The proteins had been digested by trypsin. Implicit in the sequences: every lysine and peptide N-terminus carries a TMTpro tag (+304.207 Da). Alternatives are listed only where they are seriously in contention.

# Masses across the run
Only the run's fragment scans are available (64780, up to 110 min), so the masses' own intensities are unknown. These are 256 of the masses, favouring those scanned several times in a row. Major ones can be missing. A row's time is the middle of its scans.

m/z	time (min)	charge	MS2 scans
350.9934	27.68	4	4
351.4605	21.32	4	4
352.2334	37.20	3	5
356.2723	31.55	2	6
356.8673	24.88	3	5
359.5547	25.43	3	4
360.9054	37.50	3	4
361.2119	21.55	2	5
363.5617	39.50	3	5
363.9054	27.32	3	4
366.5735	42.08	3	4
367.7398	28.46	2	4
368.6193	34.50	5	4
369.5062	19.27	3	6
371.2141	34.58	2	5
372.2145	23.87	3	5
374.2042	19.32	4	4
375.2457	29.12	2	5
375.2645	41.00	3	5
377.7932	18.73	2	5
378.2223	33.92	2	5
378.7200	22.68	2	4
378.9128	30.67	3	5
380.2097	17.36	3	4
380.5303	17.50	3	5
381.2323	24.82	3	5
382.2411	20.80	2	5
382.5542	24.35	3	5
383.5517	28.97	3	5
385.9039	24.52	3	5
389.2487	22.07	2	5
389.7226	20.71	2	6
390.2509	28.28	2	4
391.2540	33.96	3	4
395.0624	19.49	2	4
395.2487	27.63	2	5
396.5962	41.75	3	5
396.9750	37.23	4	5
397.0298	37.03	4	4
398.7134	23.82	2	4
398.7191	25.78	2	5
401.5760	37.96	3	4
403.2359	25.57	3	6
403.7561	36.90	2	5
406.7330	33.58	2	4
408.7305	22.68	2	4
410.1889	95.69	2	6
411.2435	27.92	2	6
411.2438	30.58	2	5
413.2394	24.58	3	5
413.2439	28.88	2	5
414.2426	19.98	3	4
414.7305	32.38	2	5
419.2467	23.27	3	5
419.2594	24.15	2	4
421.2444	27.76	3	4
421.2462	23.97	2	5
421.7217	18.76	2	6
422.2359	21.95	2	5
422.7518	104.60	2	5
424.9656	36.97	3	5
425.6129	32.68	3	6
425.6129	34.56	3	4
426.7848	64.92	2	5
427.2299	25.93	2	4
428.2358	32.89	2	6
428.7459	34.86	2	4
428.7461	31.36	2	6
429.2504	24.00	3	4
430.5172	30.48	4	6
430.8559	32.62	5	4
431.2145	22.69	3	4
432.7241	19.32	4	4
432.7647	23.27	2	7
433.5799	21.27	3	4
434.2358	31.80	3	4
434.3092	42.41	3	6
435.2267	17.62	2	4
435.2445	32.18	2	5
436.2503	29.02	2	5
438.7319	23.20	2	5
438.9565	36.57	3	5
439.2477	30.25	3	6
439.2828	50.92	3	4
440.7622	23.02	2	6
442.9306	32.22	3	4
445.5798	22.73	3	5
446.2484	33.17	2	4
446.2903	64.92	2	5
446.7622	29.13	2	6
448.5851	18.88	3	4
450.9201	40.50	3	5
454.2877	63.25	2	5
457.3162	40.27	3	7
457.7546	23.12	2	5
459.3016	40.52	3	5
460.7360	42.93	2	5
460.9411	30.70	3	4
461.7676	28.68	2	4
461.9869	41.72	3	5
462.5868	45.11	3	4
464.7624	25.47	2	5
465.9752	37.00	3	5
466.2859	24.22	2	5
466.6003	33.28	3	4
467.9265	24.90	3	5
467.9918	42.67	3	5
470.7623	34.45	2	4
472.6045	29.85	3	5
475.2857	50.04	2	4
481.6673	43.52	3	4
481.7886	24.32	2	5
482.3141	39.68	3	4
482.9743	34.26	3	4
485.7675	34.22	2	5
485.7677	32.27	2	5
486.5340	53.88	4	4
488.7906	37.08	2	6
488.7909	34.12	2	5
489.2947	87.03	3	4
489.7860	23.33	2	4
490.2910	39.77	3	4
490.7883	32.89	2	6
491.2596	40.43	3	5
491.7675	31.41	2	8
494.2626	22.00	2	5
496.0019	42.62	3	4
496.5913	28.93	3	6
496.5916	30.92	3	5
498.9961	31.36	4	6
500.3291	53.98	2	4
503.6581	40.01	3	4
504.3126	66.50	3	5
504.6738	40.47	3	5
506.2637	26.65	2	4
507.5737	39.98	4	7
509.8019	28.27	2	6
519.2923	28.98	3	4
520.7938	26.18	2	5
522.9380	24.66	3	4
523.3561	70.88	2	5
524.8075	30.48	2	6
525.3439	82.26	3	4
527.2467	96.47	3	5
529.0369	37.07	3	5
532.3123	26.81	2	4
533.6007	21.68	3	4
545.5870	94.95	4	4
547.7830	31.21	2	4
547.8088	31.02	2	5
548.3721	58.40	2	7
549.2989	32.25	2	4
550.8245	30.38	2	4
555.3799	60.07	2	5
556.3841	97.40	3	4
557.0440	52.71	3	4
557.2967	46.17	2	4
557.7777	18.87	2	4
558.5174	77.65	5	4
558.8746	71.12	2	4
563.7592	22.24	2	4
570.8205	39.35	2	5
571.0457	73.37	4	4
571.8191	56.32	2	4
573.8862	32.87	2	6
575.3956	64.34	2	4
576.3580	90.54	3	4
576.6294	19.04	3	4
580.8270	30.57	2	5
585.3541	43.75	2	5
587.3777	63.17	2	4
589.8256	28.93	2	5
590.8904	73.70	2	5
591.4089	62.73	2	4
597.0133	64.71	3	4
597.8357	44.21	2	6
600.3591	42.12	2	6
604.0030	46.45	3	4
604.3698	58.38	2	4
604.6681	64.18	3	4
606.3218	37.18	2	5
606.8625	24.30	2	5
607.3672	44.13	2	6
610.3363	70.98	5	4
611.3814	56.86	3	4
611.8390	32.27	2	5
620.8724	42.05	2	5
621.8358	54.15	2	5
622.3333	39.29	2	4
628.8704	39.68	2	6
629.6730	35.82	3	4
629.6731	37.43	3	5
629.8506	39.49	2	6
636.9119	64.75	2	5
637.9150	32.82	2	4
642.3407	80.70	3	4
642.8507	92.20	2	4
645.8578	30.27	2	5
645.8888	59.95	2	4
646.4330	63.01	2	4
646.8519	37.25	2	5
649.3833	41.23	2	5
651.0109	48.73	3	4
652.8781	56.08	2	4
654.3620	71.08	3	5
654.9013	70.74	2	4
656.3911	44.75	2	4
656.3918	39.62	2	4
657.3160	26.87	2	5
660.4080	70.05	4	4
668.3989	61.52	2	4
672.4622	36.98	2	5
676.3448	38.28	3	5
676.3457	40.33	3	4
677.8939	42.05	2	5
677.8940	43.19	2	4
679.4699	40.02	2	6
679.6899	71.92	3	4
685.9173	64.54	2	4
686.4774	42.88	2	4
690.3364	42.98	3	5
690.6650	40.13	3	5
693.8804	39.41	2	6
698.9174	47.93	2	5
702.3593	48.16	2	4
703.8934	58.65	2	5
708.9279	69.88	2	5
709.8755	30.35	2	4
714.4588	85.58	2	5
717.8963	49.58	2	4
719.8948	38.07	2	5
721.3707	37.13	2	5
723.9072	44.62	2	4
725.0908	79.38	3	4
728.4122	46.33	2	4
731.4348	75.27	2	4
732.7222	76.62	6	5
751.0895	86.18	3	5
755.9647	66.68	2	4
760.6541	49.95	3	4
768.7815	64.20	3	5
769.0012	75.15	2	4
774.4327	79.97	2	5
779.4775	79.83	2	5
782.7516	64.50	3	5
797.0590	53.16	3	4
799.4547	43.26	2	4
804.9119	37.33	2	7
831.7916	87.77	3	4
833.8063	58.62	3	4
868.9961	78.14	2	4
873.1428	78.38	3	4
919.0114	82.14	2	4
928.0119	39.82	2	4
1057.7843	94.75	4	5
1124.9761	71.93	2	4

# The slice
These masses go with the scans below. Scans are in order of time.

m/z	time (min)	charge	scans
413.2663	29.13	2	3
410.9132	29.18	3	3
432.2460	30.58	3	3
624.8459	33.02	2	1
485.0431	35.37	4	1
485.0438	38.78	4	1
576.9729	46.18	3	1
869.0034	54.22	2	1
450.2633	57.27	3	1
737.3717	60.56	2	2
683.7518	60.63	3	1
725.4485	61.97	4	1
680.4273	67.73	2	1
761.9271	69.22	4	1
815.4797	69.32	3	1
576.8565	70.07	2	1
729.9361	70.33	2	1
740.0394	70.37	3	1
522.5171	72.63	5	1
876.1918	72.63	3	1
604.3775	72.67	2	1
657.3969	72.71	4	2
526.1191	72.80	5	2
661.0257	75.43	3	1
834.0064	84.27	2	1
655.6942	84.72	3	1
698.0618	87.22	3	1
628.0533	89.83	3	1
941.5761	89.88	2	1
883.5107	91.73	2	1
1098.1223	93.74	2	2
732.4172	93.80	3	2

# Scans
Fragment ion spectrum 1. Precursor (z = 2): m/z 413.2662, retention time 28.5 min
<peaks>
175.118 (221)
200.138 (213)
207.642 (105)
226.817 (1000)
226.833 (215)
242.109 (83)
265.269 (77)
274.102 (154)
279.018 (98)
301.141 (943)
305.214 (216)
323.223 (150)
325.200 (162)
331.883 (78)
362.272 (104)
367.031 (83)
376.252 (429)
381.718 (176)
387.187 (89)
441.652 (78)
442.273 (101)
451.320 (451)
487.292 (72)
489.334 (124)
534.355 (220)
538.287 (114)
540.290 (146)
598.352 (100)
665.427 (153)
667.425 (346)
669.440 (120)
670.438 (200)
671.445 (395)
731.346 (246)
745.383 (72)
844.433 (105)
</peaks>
Putative IDs: no peptide assigned

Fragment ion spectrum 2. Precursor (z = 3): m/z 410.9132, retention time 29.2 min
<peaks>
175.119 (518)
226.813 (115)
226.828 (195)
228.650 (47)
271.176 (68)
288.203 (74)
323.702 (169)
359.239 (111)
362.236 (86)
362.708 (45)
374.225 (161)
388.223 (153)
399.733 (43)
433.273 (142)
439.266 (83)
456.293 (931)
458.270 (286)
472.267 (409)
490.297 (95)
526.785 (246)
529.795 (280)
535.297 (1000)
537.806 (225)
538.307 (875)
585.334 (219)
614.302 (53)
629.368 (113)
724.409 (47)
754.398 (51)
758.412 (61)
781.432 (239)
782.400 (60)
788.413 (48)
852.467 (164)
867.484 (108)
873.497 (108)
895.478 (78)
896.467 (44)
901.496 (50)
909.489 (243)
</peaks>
Putative IDs:
* GAGREPAIR [99%]
Peak identities:
  175.12 y1
  288.20 y2
  359.24 y3
  456.29 y4
  228.65 y4++
  585.33 y5
  399.73 y7++
  362.24 b1
  433.27 b2
  490.30 b3
  323.70 b4++
  388.22 b5++
  472.27 b7++
  271.18 y2-NH3
  439.27 y4-NH3
  724.41 y6-NH3
  362.71 y6-NH3++
  781.43 y7-NH3
  852.47 y8-NH3
  629.37 b4-NH3
  758.41 b5-NH3

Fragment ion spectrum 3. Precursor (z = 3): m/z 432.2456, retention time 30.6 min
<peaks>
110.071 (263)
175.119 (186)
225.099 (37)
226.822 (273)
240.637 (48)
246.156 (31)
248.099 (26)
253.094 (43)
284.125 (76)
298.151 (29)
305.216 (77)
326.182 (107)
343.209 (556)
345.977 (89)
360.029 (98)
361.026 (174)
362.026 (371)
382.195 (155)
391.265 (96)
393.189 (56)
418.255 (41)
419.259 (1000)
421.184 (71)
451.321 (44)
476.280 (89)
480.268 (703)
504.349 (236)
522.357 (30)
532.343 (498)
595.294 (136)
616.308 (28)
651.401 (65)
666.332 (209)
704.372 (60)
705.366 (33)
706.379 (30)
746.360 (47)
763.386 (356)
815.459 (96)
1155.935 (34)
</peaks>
Putative IDs:
* NIPADHPAR [99%]
Peak identities:
  175.12 y1
  246.16 y2
  343.21 y3
  480.27 y4
  240.64 y4++
  595.29 y5
  298.15 y5++
  666.33 y6
  763.39 y7
  382.20 y7++
  419.26 b1
  532.34 b2
  815.46 b5
  326.18 y3-NH3
  746.36 y7-NH3
  391.27 a1
  504.35 a2
  225.10 int. DH-CO
  253.09 int. DH
  284.13 int. PAD
  421.18 int. PADH
  110.07 immonium H
  305.22 intact tag

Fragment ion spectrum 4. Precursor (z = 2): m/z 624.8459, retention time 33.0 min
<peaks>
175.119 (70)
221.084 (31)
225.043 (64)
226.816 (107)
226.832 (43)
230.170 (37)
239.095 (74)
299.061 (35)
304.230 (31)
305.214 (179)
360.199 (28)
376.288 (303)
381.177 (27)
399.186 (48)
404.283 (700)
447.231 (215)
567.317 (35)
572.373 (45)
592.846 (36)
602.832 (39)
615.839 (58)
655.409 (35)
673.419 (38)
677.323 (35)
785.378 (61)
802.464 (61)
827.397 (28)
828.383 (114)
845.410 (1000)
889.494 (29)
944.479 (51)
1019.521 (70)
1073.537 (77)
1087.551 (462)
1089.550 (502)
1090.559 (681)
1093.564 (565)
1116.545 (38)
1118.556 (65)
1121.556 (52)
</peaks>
Putative IDs:
* VPATESQGR [99%]
Peak identities:
  175.12 y1
  360.20 y3
  447.23 y4
  677.32 y6
  845.41 y8
  404.28 b1
  572.37 b3
  673.42 b4
  802.46 b5
  889.49 b6
  827.40 y8-H2O
  828.38 y8-NH3
  655.41 b4-H2O
  376.29 a1
  615.84 parent-H2O++
  399.19 int. PATE
  305.21 intact tag

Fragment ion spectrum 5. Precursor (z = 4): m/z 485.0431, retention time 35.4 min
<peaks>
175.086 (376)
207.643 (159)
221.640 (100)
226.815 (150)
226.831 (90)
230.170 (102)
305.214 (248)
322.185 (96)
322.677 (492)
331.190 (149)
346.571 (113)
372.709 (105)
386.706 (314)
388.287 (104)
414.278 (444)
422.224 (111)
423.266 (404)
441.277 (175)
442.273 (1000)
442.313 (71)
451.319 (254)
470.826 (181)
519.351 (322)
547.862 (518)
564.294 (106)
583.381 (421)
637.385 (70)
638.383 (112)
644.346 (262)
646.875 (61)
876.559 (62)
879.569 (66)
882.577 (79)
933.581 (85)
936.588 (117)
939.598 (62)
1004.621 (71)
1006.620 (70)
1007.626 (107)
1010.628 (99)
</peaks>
Putative IDs:
* HW(+15.99)QAGPGKK [90%]
Peak identities:
  451.32 y1
  442.31 y2++
  470.83 y3++
  519.35 y4++
  346.57 y4+++
  547.86 y5++
  583.38 y6++
  442.27 b1
  221.64 b1++
  644.35 b2
  322.68 b2++
  386.71 b3++
  422.22 b4++
  414.28 a1
  305.21 intact tag

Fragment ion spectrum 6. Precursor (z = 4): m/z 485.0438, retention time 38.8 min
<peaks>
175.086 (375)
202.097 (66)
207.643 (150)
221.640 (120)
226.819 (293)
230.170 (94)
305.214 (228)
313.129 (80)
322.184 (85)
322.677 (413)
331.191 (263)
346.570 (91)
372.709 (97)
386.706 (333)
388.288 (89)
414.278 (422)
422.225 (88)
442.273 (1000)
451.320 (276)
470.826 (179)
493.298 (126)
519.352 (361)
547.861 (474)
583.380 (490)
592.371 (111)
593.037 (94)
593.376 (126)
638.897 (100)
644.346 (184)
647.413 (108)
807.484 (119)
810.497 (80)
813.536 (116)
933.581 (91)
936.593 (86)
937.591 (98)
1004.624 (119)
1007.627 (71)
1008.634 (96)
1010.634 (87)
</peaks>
The same precursor as scan 5, but 3 min later. The peaks in common include that scan's b3++, b4++, y1, y3++, y4++, y4+++, y5++ and y6++.
Putative IDs:
* HW(+15.99)QAGPGKK [90%]
Peak identities:
  451.32 y1
  470.83 y3++
  519.35 y4++
  346.57 y4+++
  547.86 y5++
  583.38 y6++
  647.41 y7++
  442.27 b1
  221.64 b1++
  644.35 b2
  322.68 b2++
  386.71 b3++
  422.23 b4++
  638.90 y7-NH3++
  414.28 a1
  305.21 intact tag

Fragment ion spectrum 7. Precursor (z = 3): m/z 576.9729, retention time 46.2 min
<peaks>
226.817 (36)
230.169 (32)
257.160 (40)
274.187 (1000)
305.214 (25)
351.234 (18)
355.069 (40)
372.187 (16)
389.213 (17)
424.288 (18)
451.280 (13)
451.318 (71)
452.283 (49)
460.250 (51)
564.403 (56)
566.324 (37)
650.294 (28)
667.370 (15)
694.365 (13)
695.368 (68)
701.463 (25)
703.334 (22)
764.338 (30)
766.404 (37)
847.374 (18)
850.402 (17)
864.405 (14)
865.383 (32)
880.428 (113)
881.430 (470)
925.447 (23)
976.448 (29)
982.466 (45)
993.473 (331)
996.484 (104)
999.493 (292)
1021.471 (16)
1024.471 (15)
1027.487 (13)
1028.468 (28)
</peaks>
Putative IDs:
* DDDNTYHLK [90%]
Peak identities:
  451.32 y1
  564.40 y2
  701.46 y3
  351.23 y3++
  650.29 b3
  764.34 b4
  865.38 b5
  847.37 b5-H2O
  305.21 intact tag

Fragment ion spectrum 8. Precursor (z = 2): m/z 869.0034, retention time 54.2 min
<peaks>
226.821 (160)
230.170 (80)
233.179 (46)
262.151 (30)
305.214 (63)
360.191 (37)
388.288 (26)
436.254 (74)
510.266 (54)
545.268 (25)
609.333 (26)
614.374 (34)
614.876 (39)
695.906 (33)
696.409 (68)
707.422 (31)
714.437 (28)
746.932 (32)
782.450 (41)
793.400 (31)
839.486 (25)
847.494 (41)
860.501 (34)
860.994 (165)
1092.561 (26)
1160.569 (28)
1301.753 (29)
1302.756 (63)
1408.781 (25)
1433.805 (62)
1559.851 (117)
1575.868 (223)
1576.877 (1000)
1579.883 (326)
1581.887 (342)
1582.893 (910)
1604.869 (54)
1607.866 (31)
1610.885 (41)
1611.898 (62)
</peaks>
Putative IDs:
* MKPYVYTAR [90%]
Peak identities:
  510.27 y4
  609.33 y5
  1301.75 y8
  436.25 b1
  614.37 b5++
  695.91 b6++
  305.21 intact tag
  614.88 b5++ 13C
Looks chimeric with: SGESQWITGPESR (2+), giving y2 262.15, y5 545.27, b5 793.40, b7 1092.56, y10 1160.57

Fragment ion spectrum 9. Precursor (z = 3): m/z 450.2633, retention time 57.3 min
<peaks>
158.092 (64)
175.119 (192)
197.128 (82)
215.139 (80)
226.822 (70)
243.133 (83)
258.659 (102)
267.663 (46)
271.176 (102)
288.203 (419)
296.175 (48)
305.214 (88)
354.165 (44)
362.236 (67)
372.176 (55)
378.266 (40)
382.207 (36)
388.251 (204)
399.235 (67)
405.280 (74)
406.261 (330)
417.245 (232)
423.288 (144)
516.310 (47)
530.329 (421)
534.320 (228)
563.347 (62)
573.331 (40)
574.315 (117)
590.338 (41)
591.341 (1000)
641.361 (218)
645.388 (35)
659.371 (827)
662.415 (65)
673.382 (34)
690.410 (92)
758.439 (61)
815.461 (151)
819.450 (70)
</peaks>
Putative IDs:
* TQGVELEIR [99%]
Peak identities:
  175.12 y1
  288.20 y2
  417.25 y3
  530.33 y4
  659.37 y5
  758.44 y6
  815.46 y7
  406.26 b1
  534.32 b2
  591.34 b3
  690.41 b4
  819.45 b5
  158.09 y1-NH3
  271.18 y2-NH3
  399.24 y3-H2O
  641.36 y5-H2O
  516.31 b2-H2O
  573.33 b3-H2O
  574.32 b3-NH3
  673.38 b4-NH3
  378.27 a1
  563.35 a3
  662.42 a4
  215.14 int. EL-CO
  243.13 int. EL
  354.17 int. ELE-H2O
  372.18 int. ELE
  305.21 intact tag

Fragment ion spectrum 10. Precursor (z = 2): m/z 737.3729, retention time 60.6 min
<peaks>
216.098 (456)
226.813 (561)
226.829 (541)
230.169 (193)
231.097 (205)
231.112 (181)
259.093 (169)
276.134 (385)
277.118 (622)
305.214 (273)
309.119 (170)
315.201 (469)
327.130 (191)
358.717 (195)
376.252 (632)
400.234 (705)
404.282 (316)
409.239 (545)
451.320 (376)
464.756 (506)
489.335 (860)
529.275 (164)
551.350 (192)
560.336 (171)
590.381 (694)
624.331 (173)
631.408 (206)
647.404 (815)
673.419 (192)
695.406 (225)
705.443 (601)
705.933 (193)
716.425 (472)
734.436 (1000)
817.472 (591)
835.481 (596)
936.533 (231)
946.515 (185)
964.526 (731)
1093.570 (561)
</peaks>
Putative IDs:
* ALTGSTEESQF [99%]
Peak identities:
  376.25 b1
  489.34 b2
  590.38 b3
  647.40 b4
  734.44 b5
  835.48 b6
  964.53 b7
  1093.57 b8
  276.13 y2-H2O
  277.12 y2-NH3
  716.43 b5-H2O
  817.47 b6-H2O
  946.52 b7-H2O
  936.53 a7
  216.10 int. SQ
  231.10 int. TE
  259.09 int. EE
  305.21 intact tag

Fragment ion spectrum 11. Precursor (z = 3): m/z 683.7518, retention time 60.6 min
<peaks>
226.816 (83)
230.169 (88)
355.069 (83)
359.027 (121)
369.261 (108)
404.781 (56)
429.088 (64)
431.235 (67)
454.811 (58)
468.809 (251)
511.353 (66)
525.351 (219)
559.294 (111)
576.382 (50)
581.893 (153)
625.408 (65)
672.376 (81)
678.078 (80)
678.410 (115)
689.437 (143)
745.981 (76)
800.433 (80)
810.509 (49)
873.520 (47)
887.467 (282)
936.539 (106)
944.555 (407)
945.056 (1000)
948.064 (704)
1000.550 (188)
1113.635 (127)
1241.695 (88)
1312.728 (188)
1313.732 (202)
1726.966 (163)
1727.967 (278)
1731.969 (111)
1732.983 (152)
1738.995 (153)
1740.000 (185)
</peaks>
Putative IDs:
* KAQLLSQIQQQR [99%]
Peak identities:
  431.24 y3
  559.29 y4
  672.38 y5
  800.43 y6
  887.47 y7
  1000.55 y8
  1113.64 y9
  1241.70 y10
  1312.73 y11
  369.26 b1++
  404.78 b2++
  468.81 b3++
  525.35 b4++
  581.89 b5++
  625.41 b6++
  689.44 b7++
  745.98 b8++
  678.08 parent-NH3+++
  678.41 parent-NH3+++ 13C
  1313.73 y11 13C

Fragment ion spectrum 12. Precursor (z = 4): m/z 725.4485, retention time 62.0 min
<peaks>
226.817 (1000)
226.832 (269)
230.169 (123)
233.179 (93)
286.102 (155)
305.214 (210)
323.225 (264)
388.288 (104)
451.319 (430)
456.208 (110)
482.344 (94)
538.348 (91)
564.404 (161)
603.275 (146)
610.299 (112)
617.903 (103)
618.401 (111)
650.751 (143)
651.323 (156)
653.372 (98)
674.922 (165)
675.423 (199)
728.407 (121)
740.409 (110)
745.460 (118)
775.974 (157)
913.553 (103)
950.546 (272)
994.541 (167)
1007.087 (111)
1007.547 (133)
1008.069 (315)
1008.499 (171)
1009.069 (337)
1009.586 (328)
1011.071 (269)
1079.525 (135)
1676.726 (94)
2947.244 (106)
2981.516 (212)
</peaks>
Putative IDs:
* KLIAAENPAKPLSDSK [99%]
Peak identities:
  451.32 y1
  538.35 y2
  653.37 y3
  740.41 y4
  950.55 y6
  775.97 y9++
  482.34 b3++
  617.90 b6++
  674.92 b7++
  305.21 intact tag
  618.40 b6++ 13C
  675.42 b7++ 13C

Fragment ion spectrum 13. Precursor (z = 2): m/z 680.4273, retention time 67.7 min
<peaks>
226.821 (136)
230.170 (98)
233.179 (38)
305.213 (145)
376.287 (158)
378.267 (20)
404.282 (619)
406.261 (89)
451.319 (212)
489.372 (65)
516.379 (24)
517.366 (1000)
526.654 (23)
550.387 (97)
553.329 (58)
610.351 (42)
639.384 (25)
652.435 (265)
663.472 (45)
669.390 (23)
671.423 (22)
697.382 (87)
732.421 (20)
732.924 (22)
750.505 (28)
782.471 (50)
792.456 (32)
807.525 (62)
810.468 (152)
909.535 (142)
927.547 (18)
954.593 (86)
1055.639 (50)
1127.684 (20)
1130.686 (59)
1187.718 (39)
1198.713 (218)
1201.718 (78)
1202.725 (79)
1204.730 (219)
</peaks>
Putative IDs:
* TFGSLVK [99%]
Peak identities:
  451.32 y1
  550.39 y2
  663.47 y3
  750.51 y4
  807.53 y5
  954.59 y6
  406.26 b1
  553.33 b2
  610.35 b3
  697.38 b4
  810.47 b5
  909.54 b6
  792.46 b5-H2O
  378.27 a1
  669.39 a4
  782.47 a5
  671.42 parent-H2O++
  305.21 intact tag

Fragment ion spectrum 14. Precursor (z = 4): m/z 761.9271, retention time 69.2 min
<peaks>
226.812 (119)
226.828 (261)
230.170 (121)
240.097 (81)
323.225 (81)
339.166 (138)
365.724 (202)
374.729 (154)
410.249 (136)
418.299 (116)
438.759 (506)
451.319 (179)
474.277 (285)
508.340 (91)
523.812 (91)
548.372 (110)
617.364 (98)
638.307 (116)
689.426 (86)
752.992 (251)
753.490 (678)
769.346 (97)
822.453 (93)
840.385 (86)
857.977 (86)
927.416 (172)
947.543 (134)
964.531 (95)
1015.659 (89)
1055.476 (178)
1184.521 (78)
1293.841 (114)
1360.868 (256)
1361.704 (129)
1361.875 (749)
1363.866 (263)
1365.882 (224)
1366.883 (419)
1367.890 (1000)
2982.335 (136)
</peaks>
Putative IDs: none found

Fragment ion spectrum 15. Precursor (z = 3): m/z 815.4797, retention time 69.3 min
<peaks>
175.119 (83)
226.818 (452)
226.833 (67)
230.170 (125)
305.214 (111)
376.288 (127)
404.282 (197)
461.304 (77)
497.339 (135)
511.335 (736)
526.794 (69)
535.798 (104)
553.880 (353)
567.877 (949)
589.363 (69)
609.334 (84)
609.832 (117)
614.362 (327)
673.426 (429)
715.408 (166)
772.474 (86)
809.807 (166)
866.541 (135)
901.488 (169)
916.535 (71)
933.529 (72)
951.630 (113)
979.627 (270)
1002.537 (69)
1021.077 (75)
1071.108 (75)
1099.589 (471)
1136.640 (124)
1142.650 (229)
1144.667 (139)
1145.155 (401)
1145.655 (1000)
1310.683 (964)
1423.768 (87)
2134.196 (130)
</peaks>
Putative IDs:
* VGQKIPNPTWTPTAGIR [99%]
Peak identities:
  175.12 y1
  614.36 y6
  715.41 y7
  901.49 y8
  1002.54 y9
  1099.59 y10
  1310.68 y12
  1423.77 y13
  1021.08 y16++
  404.28 b1
  461.30 b2
  589.36 b3
  511.34 b4++
  567.88 b5++
  673.43 b7++
  772.47 b9++
  376.29 a1
  809.81 parent-NH3+++
  305.21 intact tag

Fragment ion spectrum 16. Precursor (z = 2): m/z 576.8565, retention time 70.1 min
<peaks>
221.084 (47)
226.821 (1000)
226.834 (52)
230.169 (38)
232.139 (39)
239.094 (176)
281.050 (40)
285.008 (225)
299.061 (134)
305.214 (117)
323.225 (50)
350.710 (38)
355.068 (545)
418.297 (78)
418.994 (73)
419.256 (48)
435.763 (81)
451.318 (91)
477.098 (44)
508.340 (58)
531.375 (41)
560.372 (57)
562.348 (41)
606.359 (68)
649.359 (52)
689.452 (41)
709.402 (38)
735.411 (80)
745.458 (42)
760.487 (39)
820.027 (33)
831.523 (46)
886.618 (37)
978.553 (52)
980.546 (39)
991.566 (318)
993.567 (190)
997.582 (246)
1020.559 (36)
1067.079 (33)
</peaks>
Putative IDs:
* LLGTAAFR [90%]
Peak identities:
  735.41 y7
  418.30 b1
  531.38 b2
  689.45 b4
  760.49 b5
  831.52 b6
  305.21 intact tag

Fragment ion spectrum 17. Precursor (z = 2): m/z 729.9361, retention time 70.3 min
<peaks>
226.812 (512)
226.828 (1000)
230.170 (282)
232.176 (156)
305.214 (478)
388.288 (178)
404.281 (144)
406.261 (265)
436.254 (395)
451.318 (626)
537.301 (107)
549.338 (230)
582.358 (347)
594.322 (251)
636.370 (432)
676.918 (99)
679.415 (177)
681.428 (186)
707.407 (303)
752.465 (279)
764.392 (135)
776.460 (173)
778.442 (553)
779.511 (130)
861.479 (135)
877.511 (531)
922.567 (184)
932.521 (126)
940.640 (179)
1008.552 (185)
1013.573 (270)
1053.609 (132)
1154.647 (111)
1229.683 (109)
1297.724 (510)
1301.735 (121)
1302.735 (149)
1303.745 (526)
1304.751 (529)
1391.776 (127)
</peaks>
Putative IDs:
* TMGLAVMK [99%]
Peak identities:
  451.32 y1
  582.36 y2
  681.43 y3
  752.47 y4
  922.57 y6
  1053.61 y7
  406.26 b1
  537.30 b2
  594.32 b3
  707.41 b4
  778.44 b5
  877.51 b6
  1008.55 b7
  679.42 a4
  305.21 intact tag

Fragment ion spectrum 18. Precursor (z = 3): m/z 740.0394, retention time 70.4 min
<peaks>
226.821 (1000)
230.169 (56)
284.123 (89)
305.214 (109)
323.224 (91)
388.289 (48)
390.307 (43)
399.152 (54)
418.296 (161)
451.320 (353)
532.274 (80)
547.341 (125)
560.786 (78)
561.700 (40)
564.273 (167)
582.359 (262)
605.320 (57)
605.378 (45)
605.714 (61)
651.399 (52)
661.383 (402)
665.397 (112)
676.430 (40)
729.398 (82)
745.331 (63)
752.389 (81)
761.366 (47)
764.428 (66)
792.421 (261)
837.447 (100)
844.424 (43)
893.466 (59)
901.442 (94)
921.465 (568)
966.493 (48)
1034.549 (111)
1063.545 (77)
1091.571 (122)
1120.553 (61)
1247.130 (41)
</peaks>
Putative IDs:
* LENMEIGPEGDM(+15.99)MK [98%]
Peak identities:
  451.32 y1
  582.36 y2
  729.40 y3
  844.42 y4
  901.44 y5
  564.27 y7++
  418.30 b1
  547.34 b2
  661.38 b3
  792.42 b4
  921.47 b5
  1034.55 b6
  1091.57 b7
  665.40 y3-CH4SO
  837.45 y5-CH4SO
  966.49 y6-CH4SO
  1063.55 y7-CH4SO
  532.27 y7-CH4SO++
  390.31 a1
  764.43 a4
  893.47 a5
  284.12 int. GPE
  399.15 int. PEGD
  305.21 intact tag

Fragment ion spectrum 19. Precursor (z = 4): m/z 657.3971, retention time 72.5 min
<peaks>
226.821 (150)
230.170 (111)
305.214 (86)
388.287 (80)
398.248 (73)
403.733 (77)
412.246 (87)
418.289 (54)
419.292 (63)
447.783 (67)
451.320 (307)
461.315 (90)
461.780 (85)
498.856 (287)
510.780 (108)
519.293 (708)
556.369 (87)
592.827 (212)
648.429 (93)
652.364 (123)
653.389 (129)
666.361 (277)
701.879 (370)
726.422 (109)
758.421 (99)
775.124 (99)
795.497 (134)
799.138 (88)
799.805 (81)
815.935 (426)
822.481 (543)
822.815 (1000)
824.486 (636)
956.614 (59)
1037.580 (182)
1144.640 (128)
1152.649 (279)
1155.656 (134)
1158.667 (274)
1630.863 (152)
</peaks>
Putative IDs:
* RPQHVDFFALDLKK [99%]
Peak identities:
  451.32 y1
  498.86 y3++
  556.37 y4++
  648.43 y6++
  795.50 y8++
  461.32 b1
  412.25 b4++
  461.78 b5++
  1037.58 b6
  519.29 b6++
  592.83 b7++
  666.36 b8++
  701.88 b9++
  758.42 b10++
  1630.86 b11
  815.94 b11++
  403.73 b4-NH3++
  510.78 b6-NH3++
  305.21 intact tag

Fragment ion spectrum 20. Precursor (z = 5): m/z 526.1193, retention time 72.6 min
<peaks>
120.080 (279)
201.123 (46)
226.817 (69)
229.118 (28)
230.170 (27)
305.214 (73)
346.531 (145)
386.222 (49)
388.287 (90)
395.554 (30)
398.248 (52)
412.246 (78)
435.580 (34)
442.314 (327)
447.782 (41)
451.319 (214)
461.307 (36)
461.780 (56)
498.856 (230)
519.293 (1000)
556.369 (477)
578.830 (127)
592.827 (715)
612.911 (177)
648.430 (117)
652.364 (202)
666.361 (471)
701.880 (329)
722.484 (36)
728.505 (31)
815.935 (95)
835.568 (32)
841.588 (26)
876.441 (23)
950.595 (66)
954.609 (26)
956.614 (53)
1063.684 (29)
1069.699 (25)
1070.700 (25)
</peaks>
The same neutral mass as scan 19, at another charge and at about the same time. Recurring here: that scan's b7++, b8++, b9++, b11++, y1, y3++, y4++ and y6++.
Putative IDs:
* RPQHVDFFALDLKK [99%]
Peak identities:
  451.32 y1
  442.31 y2++
  498.86 y3++
  556.37 y4++
  612.91 y5++
  648.43 y6++
  412.25 b4++
  461.78 b5++
  519.29 b6++
  346.53 b6+++
  592.83 b7++
  395.55 b7+++
  666.36 b8++
  701.88 b9++
  815.94 b11++
  201.12 int. LD-CO
  229.12 int. LD
  120.08 immonium F
  305.21 intact tag

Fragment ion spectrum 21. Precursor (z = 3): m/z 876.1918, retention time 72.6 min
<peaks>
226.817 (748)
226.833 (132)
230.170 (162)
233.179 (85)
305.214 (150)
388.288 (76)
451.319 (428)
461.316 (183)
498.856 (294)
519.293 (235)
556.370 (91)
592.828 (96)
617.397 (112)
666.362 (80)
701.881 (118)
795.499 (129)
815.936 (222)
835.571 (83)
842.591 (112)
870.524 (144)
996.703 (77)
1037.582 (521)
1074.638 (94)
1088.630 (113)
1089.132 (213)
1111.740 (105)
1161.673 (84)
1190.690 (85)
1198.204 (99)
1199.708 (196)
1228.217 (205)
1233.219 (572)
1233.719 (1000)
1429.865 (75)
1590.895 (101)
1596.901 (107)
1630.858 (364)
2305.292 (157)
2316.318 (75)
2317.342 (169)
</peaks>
Same neutral mass as scan 19, in a different charge state and at about the same time. Recurring here: that scan's b8++, b9++, b11, b11++, y1, y3++, y4++ and y8++.
Putative IDs:
* RPQHVDFFALDLKK [99%]
Peak identities:
  451.32 y1
  996.70 y3
  498.86 y3++
  1111.74 y4
  556.37 y4++
  795.50 y8++
  461.32 b1
  1037.58 b6
  519.29 b6++
  592.83 b7++
  666.36 b8++
  701.88 b9++
  1630.86 b11
  815.94 b11++
  1088.63 b13++
  870.52 parent-NH3+++
  305.21 intact tag
  1089.13 b13++ 13C

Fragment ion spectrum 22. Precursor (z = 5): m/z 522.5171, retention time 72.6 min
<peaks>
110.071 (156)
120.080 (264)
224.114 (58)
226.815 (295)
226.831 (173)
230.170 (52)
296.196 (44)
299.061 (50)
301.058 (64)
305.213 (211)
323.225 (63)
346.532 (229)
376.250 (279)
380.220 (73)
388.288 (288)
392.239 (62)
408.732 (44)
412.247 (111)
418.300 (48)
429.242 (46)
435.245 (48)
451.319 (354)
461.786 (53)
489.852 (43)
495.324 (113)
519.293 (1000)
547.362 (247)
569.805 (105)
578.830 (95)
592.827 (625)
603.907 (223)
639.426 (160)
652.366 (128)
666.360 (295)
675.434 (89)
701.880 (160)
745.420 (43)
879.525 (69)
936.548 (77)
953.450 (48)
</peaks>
Compared with scan 21, this peptide measures about 18.00 Da lighter. Recurring here: scan 21's b6++, b7++, b8++, b9++ and y1. Moved by the same mass, divided by the ion's charge: that scan's y4++ to 547.36.
Putative IDs:
* RPQHVDFFALD(-18.01)LKK [70%]
Peak identities:
  451.32 y1
  547.36 y4++
  603.91 y5++
  639.43 y6++
  412.25 b4++
  519.29 b6++
  346.53 b6+++
  592.83 b7++
  666.36 b8++
  701.88 b9++
  110.07 immonium H
  120.08 immonium F
  305.21 intact tag

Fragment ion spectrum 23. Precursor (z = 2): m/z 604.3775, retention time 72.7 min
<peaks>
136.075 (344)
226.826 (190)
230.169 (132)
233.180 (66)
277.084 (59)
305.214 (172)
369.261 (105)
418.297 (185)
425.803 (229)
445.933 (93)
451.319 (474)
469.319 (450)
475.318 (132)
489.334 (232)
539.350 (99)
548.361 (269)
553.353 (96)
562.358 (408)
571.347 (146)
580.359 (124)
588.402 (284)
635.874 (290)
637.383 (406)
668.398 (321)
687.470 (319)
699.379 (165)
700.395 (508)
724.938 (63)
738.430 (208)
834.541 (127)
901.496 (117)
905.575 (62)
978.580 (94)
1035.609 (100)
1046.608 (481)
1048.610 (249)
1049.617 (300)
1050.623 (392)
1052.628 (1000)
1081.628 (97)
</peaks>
Putative IDs:
* GLIVFAQR [90%]
Peak identities:
  475.32 b2
  588.40 b3
  687.47 b4
  834.54 b5
  905.58 b6
  305.21 intact tag

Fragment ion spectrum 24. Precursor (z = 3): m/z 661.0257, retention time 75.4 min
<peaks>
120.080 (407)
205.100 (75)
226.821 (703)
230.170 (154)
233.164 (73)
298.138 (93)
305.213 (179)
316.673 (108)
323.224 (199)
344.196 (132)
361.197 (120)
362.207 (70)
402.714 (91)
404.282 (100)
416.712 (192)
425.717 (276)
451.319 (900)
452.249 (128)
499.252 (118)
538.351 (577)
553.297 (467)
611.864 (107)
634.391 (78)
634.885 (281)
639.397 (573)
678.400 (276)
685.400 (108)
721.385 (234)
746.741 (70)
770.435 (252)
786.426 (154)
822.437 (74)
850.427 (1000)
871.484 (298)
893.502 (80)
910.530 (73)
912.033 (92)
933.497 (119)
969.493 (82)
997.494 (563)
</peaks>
Putative IDs:
* M(+15.99)TPAEFITMTSK [99%]
Peak identities:
  451.32 y1
  538.35 y2
  639.40 y3
  770.44 y4
  871.48 y5
  452.25 b1
  553.30 b2
  721.39 b4
  850.43 b5
  997.49 b6
  786.43 b5-CH4SO
  933.50 b6-CH4SO
  822.44 a5
  969.49 a6
  298.14 int. PAE
  344.20 int. FIT-H2O
  362.21 int. FIT
  120.08 immonium F
  305.21 intact tag

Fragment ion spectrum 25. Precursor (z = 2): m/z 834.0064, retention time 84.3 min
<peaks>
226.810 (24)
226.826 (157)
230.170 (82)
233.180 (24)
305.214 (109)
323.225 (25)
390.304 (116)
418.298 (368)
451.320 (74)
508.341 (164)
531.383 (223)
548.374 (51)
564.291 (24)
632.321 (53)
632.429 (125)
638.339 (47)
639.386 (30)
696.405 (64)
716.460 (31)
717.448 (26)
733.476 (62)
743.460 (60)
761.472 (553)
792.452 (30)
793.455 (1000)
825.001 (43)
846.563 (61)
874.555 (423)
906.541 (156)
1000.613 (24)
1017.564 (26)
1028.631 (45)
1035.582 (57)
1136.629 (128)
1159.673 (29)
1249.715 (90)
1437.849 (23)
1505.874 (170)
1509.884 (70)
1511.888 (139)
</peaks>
Putative IDs:
* LLTELPGMGK [99%]
Peak identities:
  451.32 y1
  508.34 y2
  639.39 y3
  696.41 y4
  793.46 y5
  906.54 y6
  1035.58 y7
  1136.63 y8
  1249.72 y9
  418.30 b1
  531.38 b2
  632.43 b3
  761.47 b4
  874.56 b5
  1028.63 b7
  1159.67 b8
  1017.56 y7-H2O
  743.46 b4-H2O
  390.30 a1
  733.48 a4
  846.56 a5
  825.00 parent-H2O++
  305.21 intact tag

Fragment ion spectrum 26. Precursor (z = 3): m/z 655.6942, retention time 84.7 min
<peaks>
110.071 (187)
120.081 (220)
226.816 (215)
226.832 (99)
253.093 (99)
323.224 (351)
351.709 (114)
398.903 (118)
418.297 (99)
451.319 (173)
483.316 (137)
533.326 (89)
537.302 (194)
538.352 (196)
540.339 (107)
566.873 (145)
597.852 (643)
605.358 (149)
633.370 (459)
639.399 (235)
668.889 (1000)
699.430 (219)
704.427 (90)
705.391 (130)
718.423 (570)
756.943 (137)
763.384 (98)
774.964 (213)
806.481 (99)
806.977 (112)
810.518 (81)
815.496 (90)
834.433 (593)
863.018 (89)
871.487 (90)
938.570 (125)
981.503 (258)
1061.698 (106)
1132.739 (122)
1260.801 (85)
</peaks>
Relative to scan 24, the neutral mass is about 15.99 Da lighter. Recurring here: scan 24's y1, y2, y3 and y5. Shifted by that mass: that scan's b2 to 537.30, b4 to 705.39, b5 to 834.43, b6 to 981.50.
Putative IDs:
* MTPAEFITMTSK [99%]
Peak identities:
  451.32 y1
  538.35 y2
  639.40 y3
  871.49 y5
  537.30 b2
  705.39 b4
  834.43 b5
  981.50 b6
  120.08 immonium F

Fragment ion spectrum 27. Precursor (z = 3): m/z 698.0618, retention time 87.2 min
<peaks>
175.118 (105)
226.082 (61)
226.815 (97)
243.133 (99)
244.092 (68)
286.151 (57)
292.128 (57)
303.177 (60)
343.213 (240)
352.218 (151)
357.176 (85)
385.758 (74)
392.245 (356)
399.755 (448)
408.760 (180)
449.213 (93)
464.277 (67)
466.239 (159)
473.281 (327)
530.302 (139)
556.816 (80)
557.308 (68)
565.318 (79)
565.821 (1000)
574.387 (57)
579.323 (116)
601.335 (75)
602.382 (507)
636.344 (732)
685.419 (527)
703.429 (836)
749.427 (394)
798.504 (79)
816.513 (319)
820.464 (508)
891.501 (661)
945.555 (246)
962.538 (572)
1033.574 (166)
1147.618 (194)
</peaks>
Putative IDs:
* SPLTLENAAAALGIYQR [99%]
Peak identities:
  175.12 y1
  303.18 y2
  466.24 y3
  579.32 y4
  636.34 y5
  749.43 y6
  820.46 y7
  891.50 y8
  962.54 y9
  1033.57 y10
  1147.62 y11
  392.25 b1
  602.38 b3
  703.43 b4
  816.51 b5
  945.56 b6
  286.15 y2-NH3
  449.21 y3-NH3
  685.42 b4-H2O
  798.50 b5-H2O
  574.39 a3
  226.08 int. EN-H2O
  243.13 int. LE
  244.09 int. EN
  292.13 int. YQ
  357.18 int. LEN

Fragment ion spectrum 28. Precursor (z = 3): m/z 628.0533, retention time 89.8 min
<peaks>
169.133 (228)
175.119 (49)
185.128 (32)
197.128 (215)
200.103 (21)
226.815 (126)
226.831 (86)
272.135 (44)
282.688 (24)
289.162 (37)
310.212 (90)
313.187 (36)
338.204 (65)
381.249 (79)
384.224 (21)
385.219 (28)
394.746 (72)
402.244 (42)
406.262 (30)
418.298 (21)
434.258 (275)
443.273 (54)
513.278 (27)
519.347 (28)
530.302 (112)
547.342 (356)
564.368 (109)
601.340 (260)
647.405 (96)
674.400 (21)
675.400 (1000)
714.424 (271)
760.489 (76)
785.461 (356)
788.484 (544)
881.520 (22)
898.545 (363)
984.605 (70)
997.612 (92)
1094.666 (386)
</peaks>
Putative IDs:
* ELQIPVIALAQLNR [99%]
Peak identities:
  175.12 y1
  289.16 y2
  402.24 y3
  530.30 y4
  601.34 y5
  714.42 y6
  785.46 y7
  898.55 y8
  997.61 y9
  1094.67 y10
  434.26 b1
  547.34 b2
  675.40 b3
  788.48 b4
  984.61 b6
  272.14 y2-NH3
  385.22 y3-NH3
  513.28 y4-NH3
  881.52 y8-NH3
  406.26 a1
  519.35 a2
  647.41 a3
  760.49 a4
  169.13 int. PV-CO
  185.13 int. IA
  197.13 int. PV
  200.10 int. AQ
  310.21 int. IPV
  313.19 int. LAQ
  381.25 int. PVIA
  384.22 int. ALAQ

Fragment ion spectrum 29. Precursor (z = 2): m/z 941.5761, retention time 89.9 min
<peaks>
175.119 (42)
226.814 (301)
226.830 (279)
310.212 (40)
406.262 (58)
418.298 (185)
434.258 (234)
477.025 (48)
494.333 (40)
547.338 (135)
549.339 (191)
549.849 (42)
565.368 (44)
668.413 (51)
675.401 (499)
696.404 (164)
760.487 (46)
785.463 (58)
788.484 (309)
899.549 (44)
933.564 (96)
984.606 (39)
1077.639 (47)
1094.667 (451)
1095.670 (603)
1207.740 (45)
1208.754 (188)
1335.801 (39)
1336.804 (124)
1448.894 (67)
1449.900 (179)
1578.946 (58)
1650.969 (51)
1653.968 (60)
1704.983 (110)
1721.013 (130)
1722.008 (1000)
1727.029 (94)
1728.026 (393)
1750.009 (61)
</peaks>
Same neutral mass as scan 28, at another charge and at about the same time. Shared peaks include scan 28's b1, b2, b3, b4, b6, y1, y7 and y10.
Putative IDs:
* ELQIPVIALAQLNR [99%]
Peak identities:
  175.12 y1
  785.46 y7
  1094.67 y10
  1207.74 y11
  1335.80 y12
  668.41 y12++
  1448.89 y13
  434.26 b1
  547.34 b2
  675.40 b3
  788.48 b4
  984.61 b6
  1077.64 y10-NH3
  406.26 a1
  760.49 a4
  310.21 int. IPV
  494.33 int. PVIAL
  565.37 int. PVIALA
  1095.67 y10 13C

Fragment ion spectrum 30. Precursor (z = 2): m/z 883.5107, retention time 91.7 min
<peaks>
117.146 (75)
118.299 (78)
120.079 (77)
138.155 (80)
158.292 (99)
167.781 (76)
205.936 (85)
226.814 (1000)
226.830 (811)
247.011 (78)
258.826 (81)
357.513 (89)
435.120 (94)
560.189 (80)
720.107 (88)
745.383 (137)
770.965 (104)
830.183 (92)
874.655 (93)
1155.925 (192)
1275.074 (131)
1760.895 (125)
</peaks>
Putative IDs: unknown

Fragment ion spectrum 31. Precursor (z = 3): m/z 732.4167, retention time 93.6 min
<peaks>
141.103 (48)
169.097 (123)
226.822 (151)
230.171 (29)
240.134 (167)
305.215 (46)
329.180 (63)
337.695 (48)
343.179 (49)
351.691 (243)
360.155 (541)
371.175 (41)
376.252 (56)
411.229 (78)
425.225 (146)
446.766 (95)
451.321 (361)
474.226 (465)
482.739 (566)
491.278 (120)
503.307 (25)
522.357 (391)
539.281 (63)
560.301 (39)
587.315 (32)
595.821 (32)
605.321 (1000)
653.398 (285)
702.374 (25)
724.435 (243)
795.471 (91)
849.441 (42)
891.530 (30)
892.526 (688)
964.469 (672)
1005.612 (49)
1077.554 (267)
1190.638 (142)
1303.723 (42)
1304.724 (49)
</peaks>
Putative IDs:
* ADNPFDLLLPAAMAK [99%]
Peak identities:
  451.32 y1
  522.36 y2
  653.40 y3
  724.44 y4
  795.47 y5
  892.53 y6
  446.77 y6++
  1005.61 y7
  503.31 y7++
  376.25 b1
  491.28 b2
  605.32 b3
  702.37 b4
  849.44 b5
  964.47 b6
  1077.55 b7
  1190.64 b8
  1303.72 b9
  587.32 b3-H2O
  141.10 int. PA-CO
  169.10 int. PA
  240.13 int. PAA
  360.16 int. PFD
  371.18 int. PAAM
  305.22 intact tag
  1304.72 b9 13C

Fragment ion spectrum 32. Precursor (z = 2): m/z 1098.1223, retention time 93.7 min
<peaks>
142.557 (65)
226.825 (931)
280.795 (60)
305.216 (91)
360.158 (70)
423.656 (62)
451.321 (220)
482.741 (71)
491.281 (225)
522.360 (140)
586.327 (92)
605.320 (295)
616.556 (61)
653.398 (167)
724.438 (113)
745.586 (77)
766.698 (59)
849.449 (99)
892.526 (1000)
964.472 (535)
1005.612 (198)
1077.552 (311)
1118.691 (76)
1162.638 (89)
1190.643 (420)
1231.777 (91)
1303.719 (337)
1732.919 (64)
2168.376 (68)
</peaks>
Same neutral mass as scan 31, in a different charge state and at about the same time. Recurring here: scan 31's b8, b9, y1, y2, y3, y4, y6 and y7.
Putative IDs:
* ADNPFDLLLPAAMAK [99%]
Peak identities:
  451.32 y1
  522.36 y2
  653.40 y3
  724.44 y4
  892.53 y6
  1005.61 y7
  1118.69 y8
  1231.78 y9
  491.28 b2
  605.32 b3
  849.45 b5
  964.47 b6
  1077.55 b7
  1190.64 b8
  1303.72 b9
  1162.64 a8
  360.16 int. PFD
  586.33 int. PFDLL
  305.22 intact tag

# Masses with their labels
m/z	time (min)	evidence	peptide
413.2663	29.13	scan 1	unassigned
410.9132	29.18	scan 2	GAGREPAIR
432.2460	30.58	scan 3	NIPADHPAR
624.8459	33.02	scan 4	VPATESQGR
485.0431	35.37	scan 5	HW(+15.99)QAGPGKK
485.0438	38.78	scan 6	HW(+15.99)QAGPGKK
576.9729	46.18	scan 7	DDDNTYHLK
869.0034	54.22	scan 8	MKPYVYTAR
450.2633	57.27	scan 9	TQGVELEIR
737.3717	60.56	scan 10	ALTGSTEESQF
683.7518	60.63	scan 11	KAQLLSQIQQQR
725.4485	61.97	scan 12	KLIAAENPAKPLSDSK
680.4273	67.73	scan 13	TFGSLVK
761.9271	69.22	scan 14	unassigned
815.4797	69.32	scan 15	VGQKIPNPTWTPTAGIR
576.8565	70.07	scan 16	LLGTAAFR
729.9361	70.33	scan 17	TMGLAVMK
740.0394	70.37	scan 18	LENMEIGPEGDM(+15.99)MK
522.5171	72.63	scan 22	RPQHVDFFALD(-18.01)LKK (uncertain)
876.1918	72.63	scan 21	RPQHVDFFALDLKK
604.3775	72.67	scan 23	GLIVFAQR
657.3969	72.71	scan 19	RPQHVDFFALDLKK
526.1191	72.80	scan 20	RPQHVDFFALDLKK
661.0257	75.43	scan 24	M(+15.99)TPAEFITMTSK
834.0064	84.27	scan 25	LLTELPGMGK
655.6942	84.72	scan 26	MTPAEFITMTSK
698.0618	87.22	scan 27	SPLTLENAAAALGIYQR
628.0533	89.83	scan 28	ELQIPVIALAQLNR
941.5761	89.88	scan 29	ELQIPVIALAQLNR
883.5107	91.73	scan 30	unassigned
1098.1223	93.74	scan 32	ADNPFDLLLPAAMAK
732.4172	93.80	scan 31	ADNPFDLLLPAAMAK